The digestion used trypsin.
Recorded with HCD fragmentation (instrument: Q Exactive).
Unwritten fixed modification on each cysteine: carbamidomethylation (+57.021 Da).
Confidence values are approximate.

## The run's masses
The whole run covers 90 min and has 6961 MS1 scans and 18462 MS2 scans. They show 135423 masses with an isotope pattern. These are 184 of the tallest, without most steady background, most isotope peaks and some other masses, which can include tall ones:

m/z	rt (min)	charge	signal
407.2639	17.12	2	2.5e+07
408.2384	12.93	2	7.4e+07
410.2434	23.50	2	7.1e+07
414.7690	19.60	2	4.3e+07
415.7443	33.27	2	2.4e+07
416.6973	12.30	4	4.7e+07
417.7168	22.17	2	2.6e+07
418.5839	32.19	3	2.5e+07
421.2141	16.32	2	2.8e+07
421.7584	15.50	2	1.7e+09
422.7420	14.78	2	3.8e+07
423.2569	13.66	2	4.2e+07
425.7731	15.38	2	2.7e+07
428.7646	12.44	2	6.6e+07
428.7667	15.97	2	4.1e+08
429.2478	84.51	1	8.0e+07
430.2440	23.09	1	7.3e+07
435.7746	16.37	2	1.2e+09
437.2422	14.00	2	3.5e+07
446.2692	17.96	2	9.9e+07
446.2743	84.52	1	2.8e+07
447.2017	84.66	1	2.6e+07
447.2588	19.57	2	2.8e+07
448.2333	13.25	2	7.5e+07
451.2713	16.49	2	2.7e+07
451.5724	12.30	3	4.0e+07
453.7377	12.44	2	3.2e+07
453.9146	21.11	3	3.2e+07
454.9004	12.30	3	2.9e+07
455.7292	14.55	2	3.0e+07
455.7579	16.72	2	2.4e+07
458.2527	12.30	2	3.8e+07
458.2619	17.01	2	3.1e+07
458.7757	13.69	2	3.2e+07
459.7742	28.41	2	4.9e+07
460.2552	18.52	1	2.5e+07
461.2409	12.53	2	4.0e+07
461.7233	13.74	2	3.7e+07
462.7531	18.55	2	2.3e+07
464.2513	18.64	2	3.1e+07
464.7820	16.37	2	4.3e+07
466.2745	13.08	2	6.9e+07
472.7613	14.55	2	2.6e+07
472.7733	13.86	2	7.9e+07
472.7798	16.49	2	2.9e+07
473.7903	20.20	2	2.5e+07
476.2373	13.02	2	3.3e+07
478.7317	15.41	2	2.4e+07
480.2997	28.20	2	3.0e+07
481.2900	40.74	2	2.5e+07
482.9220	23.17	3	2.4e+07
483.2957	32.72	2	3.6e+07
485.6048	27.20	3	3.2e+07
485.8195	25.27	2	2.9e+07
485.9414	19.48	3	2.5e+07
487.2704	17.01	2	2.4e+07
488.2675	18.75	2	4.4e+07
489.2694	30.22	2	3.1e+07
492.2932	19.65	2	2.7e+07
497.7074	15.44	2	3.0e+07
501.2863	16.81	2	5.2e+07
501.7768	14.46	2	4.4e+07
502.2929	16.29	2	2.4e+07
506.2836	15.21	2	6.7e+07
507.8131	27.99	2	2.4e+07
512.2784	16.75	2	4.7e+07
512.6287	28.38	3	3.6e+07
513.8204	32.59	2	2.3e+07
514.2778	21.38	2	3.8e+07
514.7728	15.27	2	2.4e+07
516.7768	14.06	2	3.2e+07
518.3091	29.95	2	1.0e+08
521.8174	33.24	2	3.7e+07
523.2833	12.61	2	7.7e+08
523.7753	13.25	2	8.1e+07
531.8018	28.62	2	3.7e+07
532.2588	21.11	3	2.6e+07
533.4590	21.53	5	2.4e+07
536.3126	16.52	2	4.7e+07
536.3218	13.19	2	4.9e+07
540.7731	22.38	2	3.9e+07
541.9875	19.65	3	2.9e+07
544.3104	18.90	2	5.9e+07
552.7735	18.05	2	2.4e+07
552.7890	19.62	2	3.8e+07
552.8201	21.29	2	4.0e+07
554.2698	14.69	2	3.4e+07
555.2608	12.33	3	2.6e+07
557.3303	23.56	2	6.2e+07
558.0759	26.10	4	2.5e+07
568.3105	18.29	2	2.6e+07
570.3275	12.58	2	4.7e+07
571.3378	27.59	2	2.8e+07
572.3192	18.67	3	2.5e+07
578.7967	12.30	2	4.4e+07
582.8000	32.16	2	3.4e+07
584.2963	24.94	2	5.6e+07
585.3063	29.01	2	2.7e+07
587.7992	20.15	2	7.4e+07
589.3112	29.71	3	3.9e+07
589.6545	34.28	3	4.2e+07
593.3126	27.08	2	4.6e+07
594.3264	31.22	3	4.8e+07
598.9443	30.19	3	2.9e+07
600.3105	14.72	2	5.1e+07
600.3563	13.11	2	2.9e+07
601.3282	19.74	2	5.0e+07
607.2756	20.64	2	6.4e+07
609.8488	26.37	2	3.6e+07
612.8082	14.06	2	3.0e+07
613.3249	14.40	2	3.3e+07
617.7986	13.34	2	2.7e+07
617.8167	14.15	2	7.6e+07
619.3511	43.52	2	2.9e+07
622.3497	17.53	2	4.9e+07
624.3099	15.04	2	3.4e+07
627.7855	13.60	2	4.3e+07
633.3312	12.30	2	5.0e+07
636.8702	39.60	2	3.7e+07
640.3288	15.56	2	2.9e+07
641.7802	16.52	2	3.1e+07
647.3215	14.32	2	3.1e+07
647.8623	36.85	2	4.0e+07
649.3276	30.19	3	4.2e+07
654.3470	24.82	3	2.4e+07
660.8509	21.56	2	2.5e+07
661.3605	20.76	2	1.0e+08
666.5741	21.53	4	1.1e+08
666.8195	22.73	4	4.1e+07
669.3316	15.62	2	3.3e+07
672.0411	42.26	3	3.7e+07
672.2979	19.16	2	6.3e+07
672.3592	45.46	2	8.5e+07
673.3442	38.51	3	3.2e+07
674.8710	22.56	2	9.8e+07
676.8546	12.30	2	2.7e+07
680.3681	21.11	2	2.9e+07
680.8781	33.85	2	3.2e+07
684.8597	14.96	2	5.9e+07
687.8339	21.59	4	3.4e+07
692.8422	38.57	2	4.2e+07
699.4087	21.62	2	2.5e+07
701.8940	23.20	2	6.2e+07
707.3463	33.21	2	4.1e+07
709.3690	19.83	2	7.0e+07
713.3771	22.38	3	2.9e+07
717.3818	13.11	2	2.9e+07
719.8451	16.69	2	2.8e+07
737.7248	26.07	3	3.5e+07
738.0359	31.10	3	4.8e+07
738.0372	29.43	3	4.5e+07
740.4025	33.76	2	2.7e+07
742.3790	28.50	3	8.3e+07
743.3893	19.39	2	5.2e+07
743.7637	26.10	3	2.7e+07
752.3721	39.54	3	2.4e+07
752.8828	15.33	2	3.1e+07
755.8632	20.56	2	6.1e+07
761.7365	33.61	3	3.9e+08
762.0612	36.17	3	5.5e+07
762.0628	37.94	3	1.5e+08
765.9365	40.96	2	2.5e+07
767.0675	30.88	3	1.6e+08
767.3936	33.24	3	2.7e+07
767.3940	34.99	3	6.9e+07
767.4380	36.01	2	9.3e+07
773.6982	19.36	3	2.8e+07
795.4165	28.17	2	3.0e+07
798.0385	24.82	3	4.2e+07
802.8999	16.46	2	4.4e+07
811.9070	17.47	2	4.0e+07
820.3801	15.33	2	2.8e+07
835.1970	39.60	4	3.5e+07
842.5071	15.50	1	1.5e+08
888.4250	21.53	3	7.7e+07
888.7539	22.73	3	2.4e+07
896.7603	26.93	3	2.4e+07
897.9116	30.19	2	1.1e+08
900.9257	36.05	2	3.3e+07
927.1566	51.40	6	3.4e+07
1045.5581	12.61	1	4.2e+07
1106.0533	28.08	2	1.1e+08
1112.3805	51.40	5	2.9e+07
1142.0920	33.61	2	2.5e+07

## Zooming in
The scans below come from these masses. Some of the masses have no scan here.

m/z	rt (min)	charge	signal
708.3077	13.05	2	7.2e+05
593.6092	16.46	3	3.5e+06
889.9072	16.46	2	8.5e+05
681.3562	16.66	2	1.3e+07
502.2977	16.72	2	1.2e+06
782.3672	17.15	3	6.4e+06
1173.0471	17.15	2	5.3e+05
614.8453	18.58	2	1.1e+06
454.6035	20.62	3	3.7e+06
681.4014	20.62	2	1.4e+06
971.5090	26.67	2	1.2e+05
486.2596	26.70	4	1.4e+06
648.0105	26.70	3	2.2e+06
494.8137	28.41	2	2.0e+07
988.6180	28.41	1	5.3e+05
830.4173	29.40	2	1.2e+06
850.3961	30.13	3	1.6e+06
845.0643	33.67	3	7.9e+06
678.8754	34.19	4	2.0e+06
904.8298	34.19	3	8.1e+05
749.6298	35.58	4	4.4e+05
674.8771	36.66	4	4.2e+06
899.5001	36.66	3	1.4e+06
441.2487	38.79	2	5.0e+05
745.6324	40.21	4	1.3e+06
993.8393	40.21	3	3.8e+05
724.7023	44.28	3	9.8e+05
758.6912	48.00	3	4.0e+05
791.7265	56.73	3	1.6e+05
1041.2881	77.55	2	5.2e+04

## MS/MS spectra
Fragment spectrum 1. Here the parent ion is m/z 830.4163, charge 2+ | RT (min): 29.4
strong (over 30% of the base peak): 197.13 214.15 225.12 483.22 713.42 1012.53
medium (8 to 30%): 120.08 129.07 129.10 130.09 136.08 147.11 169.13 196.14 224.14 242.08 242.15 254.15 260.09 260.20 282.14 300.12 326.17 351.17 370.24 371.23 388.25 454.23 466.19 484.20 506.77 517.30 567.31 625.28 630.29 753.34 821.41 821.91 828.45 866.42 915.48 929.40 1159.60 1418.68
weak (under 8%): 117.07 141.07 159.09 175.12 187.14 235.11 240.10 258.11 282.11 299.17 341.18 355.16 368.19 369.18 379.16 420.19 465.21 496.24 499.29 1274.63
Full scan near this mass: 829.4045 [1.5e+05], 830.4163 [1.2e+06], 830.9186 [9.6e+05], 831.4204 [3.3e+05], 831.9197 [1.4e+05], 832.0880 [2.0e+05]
Identified fragments: 147.11 [y1 +K], 260.20 [y2 +L], 388.25 [y3 +Q], 517.30 [y4 +E], 713.42 [y6 +PV], 828.45 [y7 +D], 915.48 [y8 +S], 1012.53 [y9 +P], 506.77 [y9++], 1159.60 [y10 +F], 1274.63 [y11 +D], 1418.68 [y13 +GS], 242.15 [b2 +QL], 299.17 [b3 +G], 129.10 [y1-H2O], 130.09 [y1-NH3], 370.24 [y3-H2O], 371.23 [y3-NH3], 499.29 [y4-H2O], 224.14 [b2-H2O], 225.12 [b2-NH3], 282.14 [b3-NH3], 368.19 [b4-H2O], 369.18 [b4-NH3], 483.22 [b5-H2O], 484.20 [b5-NH3], 630.29 [b6-H2O], 929.40 [b9-H2O], 214.15 [a2], 821.41 [precursor-H2O++], 169.13 [int PV-CO], 197.13 [int PV], 240.10 [int EQ-H2O], 242.08 [int GSD-H2O], 258.11 [int EQ], 260.09 [int GSD], 282.11 [int PSD-H2O], 300.12 [int PSD], 326.17 [int PVE], 454.23 [int PVEQ], 496.24 [int PSDPV], 567.31 [int PVEQL], 625.28 [int PSDPVE], 120.08 [imm. F], 821.91 [precursor-H2O++ 13C]
Candidates:
1) QLGSDFPSDPVEQLK, 99%

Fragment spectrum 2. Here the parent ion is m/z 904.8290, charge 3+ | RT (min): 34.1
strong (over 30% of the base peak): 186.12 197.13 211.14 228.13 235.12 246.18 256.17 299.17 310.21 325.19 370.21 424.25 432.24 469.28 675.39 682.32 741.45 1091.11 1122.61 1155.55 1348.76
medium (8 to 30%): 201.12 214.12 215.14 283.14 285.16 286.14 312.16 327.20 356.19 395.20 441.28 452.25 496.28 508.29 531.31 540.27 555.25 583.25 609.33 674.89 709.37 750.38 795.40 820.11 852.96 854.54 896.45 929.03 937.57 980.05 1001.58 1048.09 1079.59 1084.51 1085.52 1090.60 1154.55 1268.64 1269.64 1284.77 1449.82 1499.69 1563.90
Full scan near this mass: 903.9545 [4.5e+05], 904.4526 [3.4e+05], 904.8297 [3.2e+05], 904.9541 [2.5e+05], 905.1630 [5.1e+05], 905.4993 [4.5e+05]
Identified fragments: 246.18 [y2 +VK], 432.24 [y4 +GE], 531.31 [y5 +V], 741.45 [y7 +PL], 854.54 [y8 +I], 1001.58 [y9 +M[+15.9949]], 1348.76 [y12 +PHI], 674.89 [y12++], 1449.82 [y13 +T], 1122.61 [y21++], 256.17 [b3 +AAL], 370.21 [b4 +N], 469.28 [b5 +V], 937.57 [y9-CH4SO], 1284.77 [y12-CH4SO], 1090.60 [y21-CH4SO++], 452.25 [b5-NH3], 609.33 [b7-H2O], 896.45 [b10-H2O], 441.28 [a5], 286.14 [int VGE], 299.17 [int ALN], 310.21 [int PLV], 327.20 [int LNV], 395.20 [int TGHV], 496.28 [int PLVGE], 675.39 [y12++ 13C], 1091.11 [y21-CH4SO++ 13C]
Candidates:
1) AALNVSAETGHVITPHIM[+15.9949]IPLVGEVK, 90%

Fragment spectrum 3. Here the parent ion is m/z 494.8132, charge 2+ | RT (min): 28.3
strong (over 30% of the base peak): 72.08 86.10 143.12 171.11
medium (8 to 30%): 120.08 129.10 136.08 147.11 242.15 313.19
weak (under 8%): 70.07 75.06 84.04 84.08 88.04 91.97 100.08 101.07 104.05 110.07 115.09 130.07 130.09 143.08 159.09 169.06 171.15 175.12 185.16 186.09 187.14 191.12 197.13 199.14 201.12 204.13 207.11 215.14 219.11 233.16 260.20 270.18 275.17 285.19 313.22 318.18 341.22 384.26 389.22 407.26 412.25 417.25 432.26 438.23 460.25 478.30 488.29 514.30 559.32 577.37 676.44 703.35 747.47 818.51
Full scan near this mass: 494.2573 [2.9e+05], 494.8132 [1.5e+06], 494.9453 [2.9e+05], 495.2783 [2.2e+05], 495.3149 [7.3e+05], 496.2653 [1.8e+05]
Identified fragments: 147.11 [y1 +K], 260.20 [y2 +I], 407.26 [y3 +F], 478.30 [y4 +A], 577.37 [y5 +V], 676.44 [y6 +V], 747.47 [y7 +A], 818.51 [y8 +A], 171.11 [b2 +AV], 242.15 [b3 +A], 313.19 [b4 +A], 412.25 [b5 +V], 129.10 [y1-H2O], 130.09 [y1-NH3], 143.12 [a2], 285.19 [a4], 384.26 [a5], 115.09 [int AA-CO], 143.08 [int AA], 171.15 [int VV-CO], 191.12 [int AF-CO], 199.14 [int VV], 219.11 [int AF], 270.18 [int AVV], 318.18 [int VAF], 341.22 [int VAAV], 417.25 [int VVAF], 72.08 [imm. V], 84.08 [imm. K-NH3], 86.10 [imm. L/I], 120.08 [imm. F]
Candidates:
1) AVAAVVAFIK, 99%

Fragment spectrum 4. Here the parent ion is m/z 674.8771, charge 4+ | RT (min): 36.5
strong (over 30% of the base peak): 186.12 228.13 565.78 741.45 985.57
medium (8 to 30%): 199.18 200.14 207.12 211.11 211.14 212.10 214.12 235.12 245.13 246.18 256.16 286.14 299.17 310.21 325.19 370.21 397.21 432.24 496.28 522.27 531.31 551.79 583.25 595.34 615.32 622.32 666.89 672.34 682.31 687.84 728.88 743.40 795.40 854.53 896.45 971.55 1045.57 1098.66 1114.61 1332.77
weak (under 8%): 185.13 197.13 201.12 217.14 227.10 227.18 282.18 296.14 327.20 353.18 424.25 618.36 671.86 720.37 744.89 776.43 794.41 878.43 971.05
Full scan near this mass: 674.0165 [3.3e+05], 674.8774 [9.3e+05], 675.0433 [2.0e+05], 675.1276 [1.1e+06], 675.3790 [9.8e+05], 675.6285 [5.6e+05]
Compared with scan 2, the neutral mass is about 15.99 Da lighter. Recurring here: that scan's b3, b4, y2, y4, y5, y7 and y8. Shifted by that mass, divided by the ion's charge: that scan's y9 to 985.57, y12 to 1332.77, y12++ to 666.89, y21++ to 1114.61.
Identified fragments: 246.18 [y2 +VK], 432.24 [y4 +GE], 531.31 [y5 +V], 741.45 [y7 +PL], 854.53 [y8 +I], 985.57 [y9 +M], 1098.66 [y10 +I], 618.36 [y11++ +H], 1332.77 [y12 +P], 666.89 [y12++], 971.05 [y18++], 1114.61 [y21++ +SAE], 743.40 [y21+++], 776.43 [y22+++ +V], 256.16 [b3 +AAL], 370.21 [b4 +N], 353.18 [b4-NH3], 896.45 [b10-H2O], 286.14 [int VGE], 296.14 [int TGH], 299.17 [int ALN], 310.21 [int PLV], 327.20 [int LNV], 496.28 [int PLVGE], 595.34 [int PLVGEV], 971.55 [y18++ 13C]
Candidates:
1) AALNVSAETGHVITPHIMIPLVGEVK, 99%

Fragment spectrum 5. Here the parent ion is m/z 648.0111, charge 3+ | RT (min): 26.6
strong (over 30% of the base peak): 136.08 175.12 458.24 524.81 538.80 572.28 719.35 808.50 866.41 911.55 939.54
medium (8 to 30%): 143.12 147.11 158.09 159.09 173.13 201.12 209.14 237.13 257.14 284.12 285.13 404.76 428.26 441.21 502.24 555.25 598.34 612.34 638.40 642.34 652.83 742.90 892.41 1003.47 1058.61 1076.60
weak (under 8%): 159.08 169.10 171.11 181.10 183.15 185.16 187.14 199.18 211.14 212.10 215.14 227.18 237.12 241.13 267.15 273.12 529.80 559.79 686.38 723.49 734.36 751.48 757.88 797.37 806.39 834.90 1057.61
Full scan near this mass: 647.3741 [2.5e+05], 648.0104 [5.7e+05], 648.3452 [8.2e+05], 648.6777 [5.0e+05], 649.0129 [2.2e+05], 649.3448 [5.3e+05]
Identified fragments: 175.12 [y1 +R], 181.10 [y3++ +AD], 458.24 [y4 +P], 572.28 [y5 +N], 719.35 [y6 +F], 866.41 [y7 +F], 1003.47 [y8 +H], 502.24 [y8++], 757.88 [y13++], 171.11 [b2 +GL], 428.26 [b4 +TR], 638.40 [b6 +PL], 751.48 [b7 +I], 808.50 [b8 +G], 404.76 [b8++], 939.54 [b9 +M], 1076.60 [b10 +H], 538.80 [b10++], 612.34 [b11++ +F], 742.90 [b13++ +FN], 158.09 [y1-NH3], 273.12 [y2-NH3], 441.21 [y4-NH3], 555.25 [y5-NH3], 529.80 [b10-H2O++], 143.12 [a2], 723.49 [a7], 911.55 [a9], 642.34 [precursor-NH3+++], 169.10 [int PA], 183.15 [int PL-CO], 187.14 [int LT-CO], 199.18 [int LI-CO], 211.14 [int PL], 212.10 [int NP], 215.14 [int LT], 227.18 [int LI], 257.14 [int HF-CO], 284.12 [int PAD], 285.13 [int HF]
Candidates:
1) GLTRPLIGMHFFNPADR, 99%

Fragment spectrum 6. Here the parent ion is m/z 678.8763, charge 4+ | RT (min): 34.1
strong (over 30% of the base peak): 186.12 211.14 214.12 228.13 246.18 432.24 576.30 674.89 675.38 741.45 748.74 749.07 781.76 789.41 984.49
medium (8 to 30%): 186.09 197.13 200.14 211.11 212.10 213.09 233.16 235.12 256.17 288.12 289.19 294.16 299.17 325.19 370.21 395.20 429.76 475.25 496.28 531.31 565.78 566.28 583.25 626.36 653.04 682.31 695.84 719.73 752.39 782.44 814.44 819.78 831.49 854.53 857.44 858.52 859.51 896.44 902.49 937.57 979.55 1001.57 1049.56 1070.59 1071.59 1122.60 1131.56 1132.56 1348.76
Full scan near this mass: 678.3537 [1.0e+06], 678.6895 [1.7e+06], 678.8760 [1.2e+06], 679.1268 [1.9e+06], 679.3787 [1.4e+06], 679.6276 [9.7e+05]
The same neutral mass as scan 2, at another charge and at about the same time. Shared peaks include that scan's y4, y5, y7, y8, y9, y12, y12++ and y21++.
Identified fragments: 246.18 [y2 +VK], 432.24 [y4 +GE], 531.31 [y5 +V], 741.45 [y7 +PL], 854.53 [y8 +I], 1001.57 [y9 +M[+15.9949]], 626.36 [y11++ +HI], 1348.76 [y12 +P], 674.89 [y12++], 831.49 [y15++ +VIT], 653.04 [y18+++ +TGH], 719.73 [y20+++ +AE], 1122.60 [y21++ +S], 748.74 [y21+++], 781.76 [y22+++ +V], 819.78 [y23+++ +N], 256.17 [b3 +AAL], 370.21 [b4 +N], 857.44 [b9], 937.57 [y9-CH4SO], 896.44 [b10-H2O], 288.12 [int SAE], 294.16 [int GHV], 299.17 [int ALN], 395.20 [int TGHV], 496.28 [int PLVGE], 675.38 [y12++ 13C], 749.07 [y21+++ 13C]
Candidates:
1) AALNVSAETGHVITPHIM[+15.9949]IPLVGEVK, 99%

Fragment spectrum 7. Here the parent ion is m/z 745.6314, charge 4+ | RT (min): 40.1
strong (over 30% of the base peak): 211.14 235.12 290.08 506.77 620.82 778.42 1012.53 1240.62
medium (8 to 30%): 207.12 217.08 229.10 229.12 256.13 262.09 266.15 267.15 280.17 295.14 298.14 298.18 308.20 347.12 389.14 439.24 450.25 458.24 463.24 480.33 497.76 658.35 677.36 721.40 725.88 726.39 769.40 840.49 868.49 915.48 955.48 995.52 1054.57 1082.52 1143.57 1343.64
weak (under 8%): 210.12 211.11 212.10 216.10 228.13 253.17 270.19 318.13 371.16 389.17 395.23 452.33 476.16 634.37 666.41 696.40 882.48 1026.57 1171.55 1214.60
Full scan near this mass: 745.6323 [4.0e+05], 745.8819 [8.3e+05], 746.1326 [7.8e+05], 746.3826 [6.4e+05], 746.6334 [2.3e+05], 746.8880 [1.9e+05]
Identified fragments: 450.25 [y3 +FQR], 634.37 [y5 +AI], 721.40 [y6 +S], 778.42 [y7 +G], 915.48 [y8 +H], 458.24 [y8++], 1012.53 [y9 +P], 506.77 [y9++], 1143.57 [y10 +M], 1240.62 [y11 +P], 620.82 [y11++], 677.36 [y12++ +L], 725.88 [y13++ +P], 769.40 [y14++ +S], 389.17 [b4], 658.35 [b6 +IR], 868.49 [b8 +PI], 1054.57 [b9 +W], 1214.60 [b10 +C], 1343.64 [b11 +E], 497.76 [y9-H2O++], 256.13 [b3-H2O], 371.16 [b4-H2O], 840.49 [a8], 1026.57 [a9], 207.12 [int PH-CO], 211.14 [int PI], 216.10 [int GSA], 217.08 [int TD], 229.10 [int PM], 229.12 [int DI], 235.12 [int PH], 262.09 [int CE-CO], 270.19 [int IR], 280.17 [int SPL-H2O], 290.08 [int CE], 298.18 [int SPL], 308.20 [int PLP], 318.13 [int TTD], 347.12 [int WC], 395.23 [int SPLP], 439.24 [int PLPM], 476.16 [int WCE], 480.33 [int IRPI], 726.39 [y13++ 13C]
Candidates:
1) ATTDIRPIWCEVSPLPMPHGSAIFQR, 99%

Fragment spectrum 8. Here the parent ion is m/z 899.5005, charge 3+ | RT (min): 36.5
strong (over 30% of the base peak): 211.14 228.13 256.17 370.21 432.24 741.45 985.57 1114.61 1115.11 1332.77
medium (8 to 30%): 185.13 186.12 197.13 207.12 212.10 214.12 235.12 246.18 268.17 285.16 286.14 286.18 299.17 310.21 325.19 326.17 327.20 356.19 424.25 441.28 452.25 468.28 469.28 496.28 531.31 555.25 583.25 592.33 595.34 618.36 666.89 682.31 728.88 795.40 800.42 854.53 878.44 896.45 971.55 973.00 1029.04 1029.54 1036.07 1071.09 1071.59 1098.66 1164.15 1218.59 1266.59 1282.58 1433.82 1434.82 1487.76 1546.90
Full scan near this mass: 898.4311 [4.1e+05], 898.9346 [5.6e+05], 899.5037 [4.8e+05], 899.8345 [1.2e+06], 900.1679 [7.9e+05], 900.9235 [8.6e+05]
Same neutral mass as scan 4, at another charge and at about the same time. The peaks in common include scan 4's y7, y8, y9, y10, y11++, y12, y12++ and y21++.
Identified fragments: 246.18 [y2 +VK], 432.24 [y4 +GE], 531.31 [y5 +V], 741.45 [y7 +PL], 854.53 [y8 +I], 985.57 [y9 +M], 1098.66 [y10 +I], 618.36 [y11++ +H], 1332.77 [y12 +P], 666.89 [y12++], 1433.82 [y13 +T], 1546.90 [y14 +I], 1071.09 [y20++], 1114.61 [y21++ +S], 1164.15 [y22++ +V], 256.17 [b3 +AAL], 370.21 [b4 +N], 469.28 [b5 +V], 452.25 [b5-NH3], 896.45 [b10-H2O], 441.28 [a5], 185.13 [int AL], 186.12 [int NV-CO], 207.12 [int PH-CO], 211.14 [int IP], 214.12 [int NV], 228.13 [int LN], 235.12 [int PH], 286.14 [int VGE], 299.17 [int ALN], 310.21 [int PLV], 327.20 [int LNV], 496.28 [int PLVGE], 592.33 [int PHIMI], 595.34 [int PLVGEV], 1071.59 [y20++ 13C], 1115.11 [y21++ 13C], 1434.82 [y13 13C]
Candidates:
1) AALNVSAETGHVITPHIMIPLVGEVK, 99%

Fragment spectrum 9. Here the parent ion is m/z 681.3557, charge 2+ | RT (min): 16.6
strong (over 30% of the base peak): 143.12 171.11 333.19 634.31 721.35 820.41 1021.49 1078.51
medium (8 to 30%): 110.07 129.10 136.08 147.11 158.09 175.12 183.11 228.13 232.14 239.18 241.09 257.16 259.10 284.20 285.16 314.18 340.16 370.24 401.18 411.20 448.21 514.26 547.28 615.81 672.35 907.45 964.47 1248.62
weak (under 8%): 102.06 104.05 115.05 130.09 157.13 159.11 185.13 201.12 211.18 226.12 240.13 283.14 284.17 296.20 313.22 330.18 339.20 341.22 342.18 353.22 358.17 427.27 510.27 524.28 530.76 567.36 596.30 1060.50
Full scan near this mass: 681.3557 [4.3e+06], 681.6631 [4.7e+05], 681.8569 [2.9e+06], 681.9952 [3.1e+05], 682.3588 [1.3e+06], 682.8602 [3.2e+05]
Identified fragments: 175.12 [y1 +R], 232.14 [y2 +G], 333.19 [y3 +T], 448.21 [y4 +D], 547.28 [y5 +V], 634.31 [y6 +S], 721.35 [y7 +S], 820.41 [y8 +V], 907.45 [y9 +S], 964.47 [y10 +G], 1021.49 [y11 +G], 1078.51 [y12 +G], 596.30 [y13++ +L], 1248.62 [y14 +G], 171.11 [b2 +IG], 284.20 [b3 +L], 341.22 [b4 +G], 158.09 [y1-NH3], 1060.50 [y12-H2O], 530.76 [y12-H2O++], 615.81 [y14-H2O++], 524.28 [b7-H2O], 143.12 [a2], 313.22 [a4], 672.35 [precursor-H2O++], 115.05 [int GG], 228.13 [int GLG], 259.10 [int GGGS], 285.16 [int GLGG]
Candidates:
1) IGLGGGSVSSVDTGR, 99%

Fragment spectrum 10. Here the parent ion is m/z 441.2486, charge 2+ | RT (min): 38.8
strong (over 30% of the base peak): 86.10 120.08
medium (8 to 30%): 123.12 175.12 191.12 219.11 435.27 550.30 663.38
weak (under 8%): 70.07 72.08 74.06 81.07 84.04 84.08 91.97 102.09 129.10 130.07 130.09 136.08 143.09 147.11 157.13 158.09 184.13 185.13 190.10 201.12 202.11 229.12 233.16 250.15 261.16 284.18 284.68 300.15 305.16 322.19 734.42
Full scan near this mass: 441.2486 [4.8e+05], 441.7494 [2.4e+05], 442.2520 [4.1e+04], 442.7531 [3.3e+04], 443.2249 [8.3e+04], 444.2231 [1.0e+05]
Identified fragments: 175.12 [y1 +R], 322.19 [y2 +F], 435.27 [y3 +L], 550.30 [y4 +D], 663.38 [y5 +L], 734.42 [y6 +A], 219.11 [b2 +FA], 158.09 [y1-NH3], 305.16 [y2-NH3], 191.12 [a2], 157.13 [int AL-CO], 185.13 [int AL], 201.12 [int LD-CO], 229.12 [int LD], 233.16 [int LF-CO], 261.16 [int LF], 300.15 [int ALD], 86.10 [imm. L/I], 120.08 [imm. F]
Candidates:
1) FALDLFR, 95%

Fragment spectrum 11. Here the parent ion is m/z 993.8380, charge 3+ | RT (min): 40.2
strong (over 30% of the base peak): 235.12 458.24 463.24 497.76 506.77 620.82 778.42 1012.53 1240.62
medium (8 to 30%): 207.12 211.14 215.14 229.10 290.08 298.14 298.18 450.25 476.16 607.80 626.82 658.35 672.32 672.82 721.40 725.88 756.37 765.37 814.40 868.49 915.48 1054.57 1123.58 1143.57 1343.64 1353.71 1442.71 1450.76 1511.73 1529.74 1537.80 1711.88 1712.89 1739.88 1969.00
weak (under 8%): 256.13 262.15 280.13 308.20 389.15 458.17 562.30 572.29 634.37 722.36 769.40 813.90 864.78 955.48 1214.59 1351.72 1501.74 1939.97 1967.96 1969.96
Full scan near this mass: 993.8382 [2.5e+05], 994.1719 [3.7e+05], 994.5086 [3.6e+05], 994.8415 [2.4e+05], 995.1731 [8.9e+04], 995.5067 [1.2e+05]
The same neutral mass as scan 7, in a different charge state and at about the same time. Recurring here: scan 7's y8++, y9, y9++, y10, y11, y11++, y13++ and y14++.
Identified fragments: 450.25 [y3 +FQR], 634.37 [y5 +AI], 721.40 [y6 +S], 778.42 [y7 +G], 915.48 [y8 +H], 458.24 [y8++], 1012.53 [y9 +P], 506.77 [y9++], 1143.57 [y10 +M], 572.29 [y10++], 1240.62 [y11 +P], 620.82 [y11++], 1353.71 [y12 +L], 1450.76 [y13 +P], 725.88 [y13++], 1537.80 [y14 +S], 769.40 [y14++], 658.35 [b6], 868.49 [b8 +PI], 1054.57 [b9 +W], 1214.59 [b10 +C], 607.80 [b10++], 1343.64 [b11 +E], 672.32 [b11++], 1442.71 [b12 +V], 1529.74 [b13 +S], 765.37 [b13++], 813.90 [b14++ +P], 1739.88 [b15 +L], 1967.96 [b17 +PM], 497.76 [y9-H2O++], 256.13 [b3-H2O], 1511.73 [b13-H2O], 756.37 [b13-H2O++], 1501.74 [a13], 1711.88 [a15], 1939.97 [a17], 207.12 [int PH-CO], 211.14 [int PI], 229.10 [int PM], 235.12 [int PH], 290.08 [int CE], 298.18 [int SPL], 308.20 [int PLP], 389.15 [int CEV], 476.16 [int WCE], 672.82 [b11++ 13C], 814.40 [b14++ 13C], 1712.89 [a15 13C]
Candidates:
1) ATTDIRPIWCEVSPLPMPHGSAIFQR, 99%

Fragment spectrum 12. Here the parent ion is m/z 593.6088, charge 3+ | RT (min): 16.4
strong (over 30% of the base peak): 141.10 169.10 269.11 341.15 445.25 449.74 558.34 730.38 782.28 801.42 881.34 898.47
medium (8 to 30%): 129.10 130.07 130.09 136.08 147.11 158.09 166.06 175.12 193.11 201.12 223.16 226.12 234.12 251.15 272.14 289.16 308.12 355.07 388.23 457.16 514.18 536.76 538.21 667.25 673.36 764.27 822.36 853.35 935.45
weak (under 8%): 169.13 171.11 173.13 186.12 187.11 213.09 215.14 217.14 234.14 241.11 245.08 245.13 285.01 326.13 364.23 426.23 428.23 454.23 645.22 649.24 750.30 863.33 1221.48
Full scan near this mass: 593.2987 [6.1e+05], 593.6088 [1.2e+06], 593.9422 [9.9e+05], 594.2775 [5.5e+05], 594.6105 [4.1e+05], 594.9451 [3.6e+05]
Identified fragments: 175.12 [y1 +R], 289.16 [y3 +GG], 388.23 [y4 +V], 445.25 [y5 +G], 558.34 [y6 +I], 673.36 [y7 +D], 730.38 [y8 +G], 801.42 [y9 +A], 898.47 [y10 +P], 449.74 [y10++], 269.11 [b2 +HM], 326.13 [b3 +G], 538.21 [b5 +PD], 667.25 [b6 +E], 782.28 [b7 +D], 881.34 [b8 +V], 1221.48 [b12], 158.09 [y1-NH3], 272.14 [y3-NH3], 428.23 [y5-NH3], 308.12 [b3-H2O], 649.24 [b6-H2O], 764.27 [b7-H2O], 863.33 [b8-H2O], 241.11 [a2], 853.35 [a8], 141.10 [int PA-CO], 169.10 [int PA], 171.11 [int IG], 213.09 [int PD], 226.12 [int PAG], 245.08 [int DE], 341.15 [int PAGD], 454.23 [int PAGDI], 457.16 [int PDED]
Candidates:
1) HMGPDEDVPAGDIGVGGR, 99%

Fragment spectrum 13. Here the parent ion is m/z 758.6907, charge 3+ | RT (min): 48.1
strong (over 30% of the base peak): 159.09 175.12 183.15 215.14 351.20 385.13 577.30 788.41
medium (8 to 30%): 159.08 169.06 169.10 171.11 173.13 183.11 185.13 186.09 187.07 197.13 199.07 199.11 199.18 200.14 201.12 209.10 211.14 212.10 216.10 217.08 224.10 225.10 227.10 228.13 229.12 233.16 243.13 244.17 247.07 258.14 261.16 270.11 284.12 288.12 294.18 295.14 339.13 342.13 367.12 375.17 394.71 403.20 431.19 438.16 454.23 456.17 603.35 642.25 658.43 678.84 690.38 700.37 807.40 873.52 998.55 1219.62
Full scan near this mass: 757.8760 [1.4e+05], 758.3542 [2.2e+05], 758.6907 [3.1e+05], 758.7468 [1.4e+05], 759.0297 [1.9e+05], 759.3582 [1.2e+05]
Identified fragments: 294.18 [y2 +FK], 351.20 [y3 +G], 577.30 [y5 +PE], 690.38 [y6 +L], 1219.62 [y11], 678.84 [y12++ +H], 807.40 [y14++ +WA], 187.07 [b2 +EG], 288.12 [b3 +T], 169.06 [b2-H2O], 270.11 [b3-H2O], 385.13 [b4-H2O], 456.17 [b5-H2O], 642.25 [b6-H2O], 159.08 [a2], 284.12 [int PEG], 431.19 [int PEGF], 159.09 [imm. W]
Candidates:
1) EGTDAWWAHSAEELLPEGFK picked at isotope +1, 90%

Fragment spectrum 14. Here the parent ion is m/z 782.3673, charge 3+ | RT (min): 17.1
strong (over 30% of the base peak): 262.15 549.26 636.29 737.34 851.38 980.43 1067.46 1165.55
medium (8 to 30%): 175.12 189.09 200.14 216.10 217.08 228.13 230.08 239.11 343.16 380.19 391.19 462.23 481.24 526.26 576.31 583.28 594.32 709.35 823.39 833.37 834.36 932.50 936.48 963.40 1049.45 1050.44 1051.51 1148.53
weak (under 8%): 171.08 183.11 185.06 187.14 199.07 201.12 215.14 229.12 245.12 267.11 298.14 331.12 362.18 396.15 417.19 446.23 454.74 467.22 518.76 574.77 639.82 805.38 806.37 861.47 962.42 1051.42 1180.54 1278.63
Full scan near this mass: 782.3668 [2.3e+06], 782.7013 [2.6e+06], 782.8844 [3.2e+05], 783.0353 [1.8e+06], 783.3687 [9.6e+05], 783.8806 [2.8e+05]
Identified fragments: 175.12 [y1 +R], 262.15 [y2 +S], 391.19 [y3 +E], 462.23 [y4 +A], 549.26 [y5 +S], 636.29 [y6 +S], 737.34 [y7 +T], 851.38 [y8 +N], 980.43 [y9 +E], 1067.46 [y10 +S], 1180.54 [y11 +I], 380.19 [b3 +LEH], 481.24 [b4 +T], 594.32 [b5 +I], 709.35 [b6 +D], 823.39 [b7 +N], 936.48 [b8 +L], 1051.51 [b9 +D], 526.26 [b9++], 1165.55 [b10 +N], 583.28 [b10++], 1278.63 [b11 +I], 639.82 [b11++], 245.12 [y2-NH3], 833.37 [y8-H2O], 834.36 [y8-NH3], 417.19 [y8-H2O++], 962.42 [y9-H2O], 963.40 [y9-NH3], 1049.45 [y10-H2O], 1050.44 [y10-NH3], 362.18 [b3-H2O], 576.31 [b5-H2O], 805.38 [b7-H2O], 806.37 [b7-NH3], 1148.53 [b10-NH3], 574.77 [b10-NH3++], 215.14 [a2], 171.08 [int TS-H2O], 183.11 [int IS-H2O], 189.09 [int TS], 199.07 [int SE-H2O], 200.14 [int NL-CO], 201.12 [int IS], 216.10 [int NT], 217.08 [int SE], 228.13 [int NL], 229.12 [int ID], 230.08 [int DN], 239.11 [int HT], 267.11 [int EH], 331.12 [int SEN], 343.16 [int IDN], 467.22 [int HTID]
Candidates:
1) LEHTIDNLDNISENTSSAESR, 99%

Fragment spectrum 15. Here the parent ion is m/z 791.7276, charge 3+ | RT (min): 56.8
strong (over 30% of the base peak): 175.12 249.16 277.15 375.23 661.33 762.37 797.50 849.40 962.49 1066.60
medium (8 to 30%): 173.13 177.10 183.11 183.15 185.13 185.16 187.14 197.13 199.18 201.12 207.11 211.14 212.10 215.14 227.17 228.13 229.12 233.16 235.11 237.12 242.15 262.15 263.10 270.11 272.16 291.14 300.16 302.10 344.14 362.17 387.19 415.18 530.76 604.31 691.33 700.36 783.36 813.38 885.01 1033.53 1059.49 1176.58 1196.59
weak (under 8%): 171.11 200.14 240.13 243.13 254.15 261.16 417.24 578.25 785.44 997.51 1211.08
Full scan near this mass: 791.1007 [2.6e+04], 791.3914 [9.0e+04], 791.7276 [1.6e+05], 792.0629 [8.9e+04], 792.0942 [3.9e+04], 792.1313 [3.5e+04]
Identified fragments: 175.12 [y1 +R], 262.15 [y2 +S], 375.23 [y3 +I], 604.31 [y5 +ND], 661.33 [y6 +G], 762.37 [y7 +T], 849.40 [y8 +S], 962.49 [y9 +L], 1033.53 [y10 +A], 1196.59 [y11 +Y], 277.15 [b2 +YL], 691.33 [b6], 1176.58 [b11], 237.12 [y4-NH3++], 1059.49 [b10-H2O], 249.16 [a2], 173.13 [int LS-CO], 183.11 [int LS-H2O], 185.13 [int AL], 199.18 [int LI-CO], 201.12 [int LS], 207.11 [int YA-CO], 215.14 [int LE-CO], 227.17 [int LI], 229.12 [int ID], 235.11 [int YA], 243.13 [int LE], 254.15 [int ALS-H2O], 272.16 [int ALS], 300.16 [int DAL], 302.10 [int DDA], 344.14 [int IDD], 387.19 [int LESG], 415.18 [int IDDA]
Candidates:
1) YLIDDALESGVYALSTGNDISR picked at isotope +1, 99%

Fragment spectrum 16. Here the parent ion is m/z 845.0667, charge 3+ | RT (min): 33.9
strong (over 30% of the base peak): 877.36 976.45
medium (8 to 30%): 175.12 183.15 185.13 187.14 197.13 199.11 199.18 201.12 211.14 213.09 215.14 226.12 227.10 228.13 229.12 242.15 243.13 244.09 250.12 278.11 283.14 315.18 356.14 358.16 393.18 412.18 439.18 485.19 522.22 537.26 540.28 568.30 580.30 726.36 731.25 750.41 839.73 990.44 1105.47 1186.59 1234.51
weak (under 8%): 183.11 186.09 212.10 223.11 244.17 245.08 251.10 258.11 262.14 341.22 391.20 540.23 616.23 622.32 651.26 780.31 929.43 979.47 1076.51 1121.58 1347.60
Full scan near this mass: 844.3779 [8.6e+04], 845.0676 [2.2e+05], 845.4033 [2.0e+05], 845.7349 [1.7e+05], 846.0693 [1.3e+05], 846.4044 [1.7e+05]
Identified fragments: 262.14 [y2 +DK], 393.18 [y3 +M], 522.22 [y4 +E], 651.26 [y5 +E], 780.31 [y6 +E], 877.36 [y7 +P], 439.18 [y7++], 990.44 [y8 +I], 1105.47 [y9 +D], 1234.51 [y10 +E], 1347.60 [y11 +I], 251.10 [b2 +YS], 283.14 [b4++ +WK], 976.45 [b9], 537.26 [b10++ +P], 1186.59 [b11 +I], 223.11 [a2], 186.09 [int GGA], 226.12 [int GAP], 244.09 [int EGG], 356.14 [int PEE], 358.16 [int IED], 412.18 [int PEGGA], 485.19 [int PEEE], 568.30 [int PIIED], 616.23 [int PEEEM], 731.25 [int PEEEMD]
Candidates:
1) YSWKPEGGAPIIEDIPEEEMDK, 99%

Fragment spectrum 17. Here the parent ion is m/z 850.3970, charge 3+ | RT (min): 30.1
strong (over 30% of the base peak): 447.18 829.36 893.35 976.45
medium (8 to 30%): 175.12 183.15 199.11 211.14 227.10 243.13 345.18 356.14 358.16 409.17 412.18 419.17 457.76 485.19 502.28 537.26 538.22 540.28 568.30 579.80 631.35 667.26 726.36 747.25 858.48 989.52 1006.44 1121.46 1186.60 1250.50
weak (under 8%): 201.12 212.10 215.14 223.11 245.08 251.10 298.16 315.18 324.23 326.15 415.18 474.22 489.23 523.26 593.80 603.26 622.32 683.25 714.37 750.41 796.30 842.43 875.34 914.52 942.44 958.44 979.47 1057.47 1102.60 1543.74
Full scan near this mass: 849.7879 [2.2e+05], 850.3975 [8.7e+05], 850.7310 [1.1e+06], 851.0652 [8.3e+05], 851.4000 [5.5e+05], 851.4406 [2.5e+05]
Relative to scan 16, this peptide measures about 15.99 Da heavier. The peaks in common include that scan's b2, b9, b10++ and b11. Moved by the same mass: scan 16's y3 to 409.17, y4 to 538.22, y5 to 667.26, y6 to 796.30, y7 to 893.35.
Identified fragments: 409.17 [y3 +M[+15.9949]DK], 538.22 [y4 +E], 667.26 [y5 +E], 796.30 [y6 +E], 893.35 [y7 +P], 447.18 [y7++], 1006.44 [y8 +I], 1121.46 [y9 +D], 1250.50 [y10 +E], 251.10 [b2 +YS], 976.45 [b9], 537.26 [b10++ +P], 1186.60 [b11 +I], 593.80 [b11++], 1543.74 [b14 +IED], 345.18 [y3-CH4SO], 474.22 [y4-CH4SO], 603.26 [y5-CH4SO], 829.36 [y7-CH4SO], 875.34 [y7-H2O], 415.18 [y7-CH4SO++], 942.44 [y8-CH4SO], 1057.47 [y9-CH4SO], 419.17 [b3-H2O], 958.44 [b9-H2O], 223.11 [a2], 324.23 [int PII], 356.14 [int PEE], 358.16 [int IED], 412.18 [int PEGGA], 485.19 [int PEEE], 568.30 [int PIIED], 747.25 [int PEEEM[+15.9949]D]
Candidates:
1) YSWKPEGGAPIIEDIPEEEM[+15.9949]DK, 99%

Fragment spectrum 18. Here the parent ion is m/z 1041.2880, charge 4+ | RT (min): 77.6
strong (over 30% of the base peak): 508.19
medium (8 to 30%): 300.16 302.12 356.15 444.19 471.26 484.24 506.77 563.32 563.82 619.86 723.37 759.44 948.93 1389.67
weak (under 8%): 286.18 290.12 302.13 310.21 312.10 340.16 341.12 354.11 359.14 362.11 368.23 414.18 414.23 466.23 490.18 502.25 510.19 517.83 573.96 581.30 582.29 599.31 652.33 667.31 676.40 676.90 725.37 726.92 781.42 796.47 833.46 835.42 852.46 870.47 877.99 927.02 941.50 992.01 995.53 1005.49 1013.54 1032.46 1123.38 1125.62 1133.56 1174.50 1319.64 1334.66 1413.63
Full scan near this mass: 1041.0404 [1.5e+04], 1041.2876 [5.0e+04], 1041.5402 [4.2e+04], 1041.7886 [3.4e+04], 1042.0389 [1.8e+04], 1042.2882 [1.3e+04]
Identified fragments: nothing assigned
Candidates: no confident match

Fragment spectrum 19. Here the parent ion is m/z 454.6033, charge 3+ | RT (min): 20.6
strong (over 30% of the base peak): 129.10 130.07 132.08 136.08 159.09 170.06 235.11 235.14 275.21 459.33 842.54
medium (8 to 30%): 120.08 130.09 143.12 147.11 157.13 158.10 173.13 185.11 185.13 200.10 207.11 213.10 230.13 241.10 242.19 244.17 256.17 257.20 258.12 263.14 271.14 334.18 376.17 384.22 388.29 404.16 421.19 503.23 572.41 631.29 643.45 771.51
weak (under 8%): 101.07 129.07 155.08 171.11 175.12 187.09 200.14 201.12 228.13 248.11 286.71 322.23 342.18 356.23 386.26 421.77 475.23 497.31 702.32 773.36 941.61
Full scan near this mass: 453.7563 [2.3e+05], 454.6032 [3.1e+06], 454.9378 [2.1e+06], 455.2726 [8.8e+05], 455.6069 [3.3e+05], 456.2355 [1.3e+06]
Identified fragments: 147.11 [y1 +K], 275.21 [y2 +K], 388.29 [y3 +I], 459.33 [y4 +A], 572.41 [y5 +I], 286.71 [y5++], 643.45 [y6 +A], 322.23 [y6++], 771.51 [y8 +GA], 386.26 [y8++], 842.54 [y9 +A], 421.77 [y9++], 941.61 [y10 +V], 258.12 [b2 +WA], 421.19 [b3 +Y], 129.10 [y1-H2O], 130.09 [y1-NH3], 257.20 [y2-H2O], 230.13 [a2], 101.07 [int AG-CO], 129.07 [int AG], 143.12 [int VA-CO], 157.13 [int AI-CO], 171.11 [int VA], 185.13 [int AI], 200.10 [int AGA], 207.11 [int AY-CO], 228.13 [int VAG], 235.11 [int AY], 235.14 [int YV-CO], 242.19 [int IK], 256.17 [int AAI], 263.14 [int YV], 271.14 [int AGAA], 334.18 [int AYV], 136.08 [imm. Y], 159.09 [imm. W]
Candidates:
1) WAYVAGAAIAIKK, 99%

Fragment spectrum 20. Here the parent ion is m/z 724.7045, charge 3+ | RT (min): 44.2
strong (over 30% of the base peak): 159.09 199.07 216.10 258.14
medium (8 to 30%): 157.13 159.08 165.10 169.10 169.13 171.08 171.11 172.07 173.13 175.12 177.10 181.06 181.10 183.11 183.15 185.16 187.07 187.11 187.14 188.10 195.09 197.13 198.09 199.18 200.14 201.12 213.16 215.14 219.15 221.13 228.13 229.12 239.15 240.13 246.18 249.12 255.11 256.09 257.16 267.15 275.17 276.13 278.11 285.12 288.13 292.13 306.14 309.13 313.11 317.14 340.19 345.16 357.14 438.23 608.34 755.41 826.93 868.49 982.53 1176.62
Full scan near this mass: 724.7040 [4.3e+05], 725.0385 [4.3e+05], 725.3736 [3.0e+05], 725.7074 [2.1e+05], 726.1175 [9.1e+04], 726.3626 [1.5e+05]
Identified fragments: 275.17 [y2 +QK], 438.23 [y3 +Y], 608.34 [y5 +GL], 755.41 [y6 +F], 868.49 [y7 +L], 982.53 [y8 +N], 1176.62 [y10 +GH], 216.10 [b2 +TN], 317.14 [b3 +T], 257.16 [y2-H2O], 258.14 [y2-NH3], 198.09 [b2-H2O], 199.07 [b2-NH3], 357.14 [b4-NH3], 188.10 [a2], 288.13 [int TGF-H2O], 306.14 [int TGF], 309.13 [int GHN]
Candidates:
1) TNTGFFQSLGHNLFGLYQK, 99%

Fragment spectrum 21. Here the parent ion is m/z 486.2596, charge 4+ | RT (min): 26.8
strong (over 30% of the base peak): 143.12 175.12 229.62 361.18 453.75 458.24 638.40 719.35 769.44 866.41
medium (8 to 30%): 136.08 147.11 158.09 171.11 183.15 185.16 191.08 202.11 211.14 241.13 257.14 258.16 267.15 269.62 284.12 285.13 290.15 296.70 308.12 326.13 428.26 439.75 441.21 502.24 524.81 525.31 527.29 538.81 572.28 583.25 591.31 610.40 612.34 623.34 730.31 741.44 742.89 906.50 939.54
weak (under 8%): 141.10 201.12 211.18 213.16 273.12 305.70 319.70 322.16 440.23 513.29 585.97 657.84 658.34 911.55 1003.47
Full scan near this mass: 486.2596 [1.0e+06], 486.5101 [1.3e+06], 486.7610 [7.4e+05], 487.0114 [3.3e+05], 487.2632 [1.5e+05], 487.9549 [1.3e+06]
Same neutral mass as scan 5, at another charge and at about the same time. Recurring here: that scan's b13++, y1, y4, y5, y6, y7, y8 and y8++.
Identified fragments: 175.12 [y1 +R], 290.15 [y2 +D], 361.18 [y3 +A], 458.24 [y4 +P], 229.62 [y4++], 572.28 [y5 +N], 719.35 [y6 +F], 866.41 [y7 +F], 1003.47 [y8 +H], 502.24 [y8++], 591.31 [y15+++], 171.11 [b2 +GL], 428.26 [b4 +TR], 525.31 [b5 +P], 638.40 [b6 +L], 319.70 [b6++], 939.54 [b9 +IGM], 538.81 [b10++ +H], 612.34 [b11++ +F], 742.89 [b13++ +FN], 158.09 [y1-NH3], 273.12 [y2-NH3], 440.23 [y4-H2O], 441.21 [y4-NH3], 143.12 [a2], 610.40 [a6], 911.55 [a9], 183.15 [int PL-CO], 211.14 [int PL], 257.14 [int HF-CO], 258.16 [int TR], 284.12 [int PAD], 285.13 [int HF], 326.13 [int GMH]
Candidates:
1) GLTRPLIGMHFFNPADR, 99%

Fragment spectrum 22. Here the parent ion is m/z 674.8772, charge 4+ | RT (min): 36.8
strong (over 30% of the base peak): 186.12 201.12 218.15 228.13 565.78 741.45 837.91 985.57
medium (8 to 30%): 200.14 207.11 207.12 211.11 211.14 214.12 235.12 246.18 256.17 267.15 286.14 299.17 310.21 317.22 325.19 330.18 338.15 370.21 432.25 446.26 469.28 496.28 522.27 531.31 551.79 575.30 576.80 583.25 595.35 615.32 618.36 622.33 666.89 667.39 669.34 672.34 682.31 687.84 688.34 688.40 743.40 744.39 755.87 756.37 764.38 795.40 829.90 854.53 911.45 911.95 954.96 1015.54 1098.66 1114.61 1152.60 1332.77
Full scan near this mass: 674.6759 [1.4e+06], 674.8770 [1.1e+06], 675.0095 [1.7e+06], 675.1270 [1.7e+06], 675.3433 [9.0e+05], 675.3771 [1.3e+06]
The same neutral mass as scan 8, at another charge and at about the same time. The peaks in common include that scan's y7, y8, y9, y10, y11++, y12, y12++ and y21++.
Identified fragments: 246.18 [y2 +VK], 432.25 [y4 +GE], 531.31 [y5 +V], 741.45 [y7 +PL], 854.53 [y8 +I], 985.57 [y9 +M], 1098.66 [y10 +I], 618.36 [y11++ +H], 1332.77 [y12 +P], 666.89 [y12++], 1114.61 [y21++], 743.40 [y21+++], 256.17 [b3 +AAL], 370.21 [b4 +N], 469.28 [b5 +V], 286.14 [int VGE], 299.17 [int ALN], 310.21 [int PLV], 496.28 [int PLVGE], 595.35 [int PLVGEV], 667.39 [y12++ 13C]
Candidates:
1) AALNVSAETGHVITPHIMIPLVGEVK, 90%

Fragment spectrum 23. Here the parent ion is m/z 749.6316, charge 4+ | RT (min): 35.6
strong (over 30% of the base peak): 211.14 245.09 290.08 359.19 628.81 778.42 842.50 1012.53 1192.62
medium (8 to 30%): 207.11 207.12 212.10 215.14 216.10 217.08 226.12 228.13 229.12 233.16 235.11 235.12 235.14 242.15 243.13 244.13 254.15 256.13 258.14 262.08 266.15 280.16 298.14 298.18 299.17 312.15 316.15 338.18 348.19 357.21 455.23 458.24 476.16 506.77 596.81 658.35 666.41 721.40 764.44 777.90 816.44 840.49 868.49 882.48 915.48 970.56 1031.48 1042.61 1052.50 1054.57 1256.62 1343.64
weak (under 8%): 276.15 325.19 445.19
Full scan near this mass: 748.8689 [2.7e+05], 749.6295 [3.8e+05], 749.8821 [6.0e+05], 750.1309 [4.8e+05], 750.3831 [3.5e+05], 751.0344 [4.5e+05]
Relative to scan 7, the neutral mass is about 16.00 Da heavier. Shared peaks include scan 7's b9, b11, y6, y7, y8, y8++, y9 and y9++. Shifted by that mass, divided by the ion's charge: that scan's y11 to 1256.62, y11++ to 628.81.
Identified fragments: 721.40 [y6], 778.42 [y7 +G], 915.48 [y8 +H], 458.24 [y8++], 1012.53 [y9 +P], 506.77 [y9++], 338.18 [y9+++], 1256.62 [y11 +PM[+15.9949]], 628.81 [y11++], 658.35 [b6], 868.49 [b8 +PI], 1054.57 [b9 +W], 1343.64 [b11 +CE], 1192.62 [y11-CH4SO], 596.81 [y11-CH4SO++], 256.13 [b3-H2O], 840.49 [a8], 216.10 [int GSA], 280.16 [int SPL-H2O], 298.14 [int EVS-H2O], 298.18 [int SPL], 316.15 [int EVS], 455.23 [int PLPM[+15.9949]], 476.16 [int WCE]
Candidates:
1) ATTDIRPIWCEVSPLPM[+15.9949]PHGSAIFQR, 90%

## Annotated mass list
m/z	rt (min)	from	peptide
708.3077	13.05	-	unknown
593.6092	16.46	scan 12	HMGPDEDVPAGDIGVGGR
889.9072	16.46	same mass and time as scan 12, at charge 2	HMGPDEDVPAGDIGVGGR
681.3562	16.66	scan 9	IGLGGGSVSSVDTGR
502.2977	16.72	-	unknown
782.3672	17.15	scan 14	LEHTIDNLDNISENTSSAESR
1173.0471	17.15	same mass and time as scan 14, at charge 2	LEHTIDNLDNISENTSSAESR
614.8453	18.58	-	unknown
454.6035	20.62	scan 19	WAYVAGAAIAIKK
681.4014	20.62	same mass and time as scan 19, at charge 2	WAYVAGAAIAIKK
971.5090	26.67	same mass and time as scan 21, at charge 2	GLTRPLIGMHFFNPADR
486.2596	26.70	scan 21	GLTRPLIGMHFFNPADR
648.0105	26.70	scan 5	GLTRPLIGMHFFNPADR
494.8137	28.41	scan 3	AVAAVVAFIK
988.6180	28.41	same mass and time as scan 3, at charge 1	AVAAVVAFIK
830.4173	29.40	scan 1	QLGSDFPSDPVEQLK
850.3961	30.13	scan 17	YSWKPEGGAPIIEDIPEEEM[+15.9949]DK
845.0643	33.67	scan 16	YSWKPEGGAPIIEDIPEEEMDK
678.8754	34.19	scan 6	AALNVSAETGHVITPHIM[+15.9949]IPLVGEVK
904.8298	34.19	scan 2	AALNVSAETGHVITPHIM[+15.9949]IPLVGEVK
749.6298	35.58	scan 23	ATTDIRPIWCEVSPLPM[+15.9949]PHGSAIFQR
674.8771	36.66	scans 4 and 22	AALNVSAETGHVITPHIMIPLVGEVK
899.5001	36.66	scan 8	AALNVSAETGHVITPHIMIPLVGEVK
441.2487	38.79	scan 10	FALDLFR
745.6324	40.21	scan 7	ATTDIRPIWCEVSPLPMPHGSAIFQR
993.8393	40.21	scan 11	ATTDIRPIWCEVSPLPMPHGSAIFQR
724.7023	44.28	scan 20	TNTGFFQSLGHNLFGLYQK
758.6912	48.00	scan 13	EGTDAWWAHSAEELLPEGFK picked at isotope +1
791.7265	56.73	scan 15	YLIDDALESGVYALSTGNDISR picked at isotope +1
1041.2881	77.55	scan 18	unknown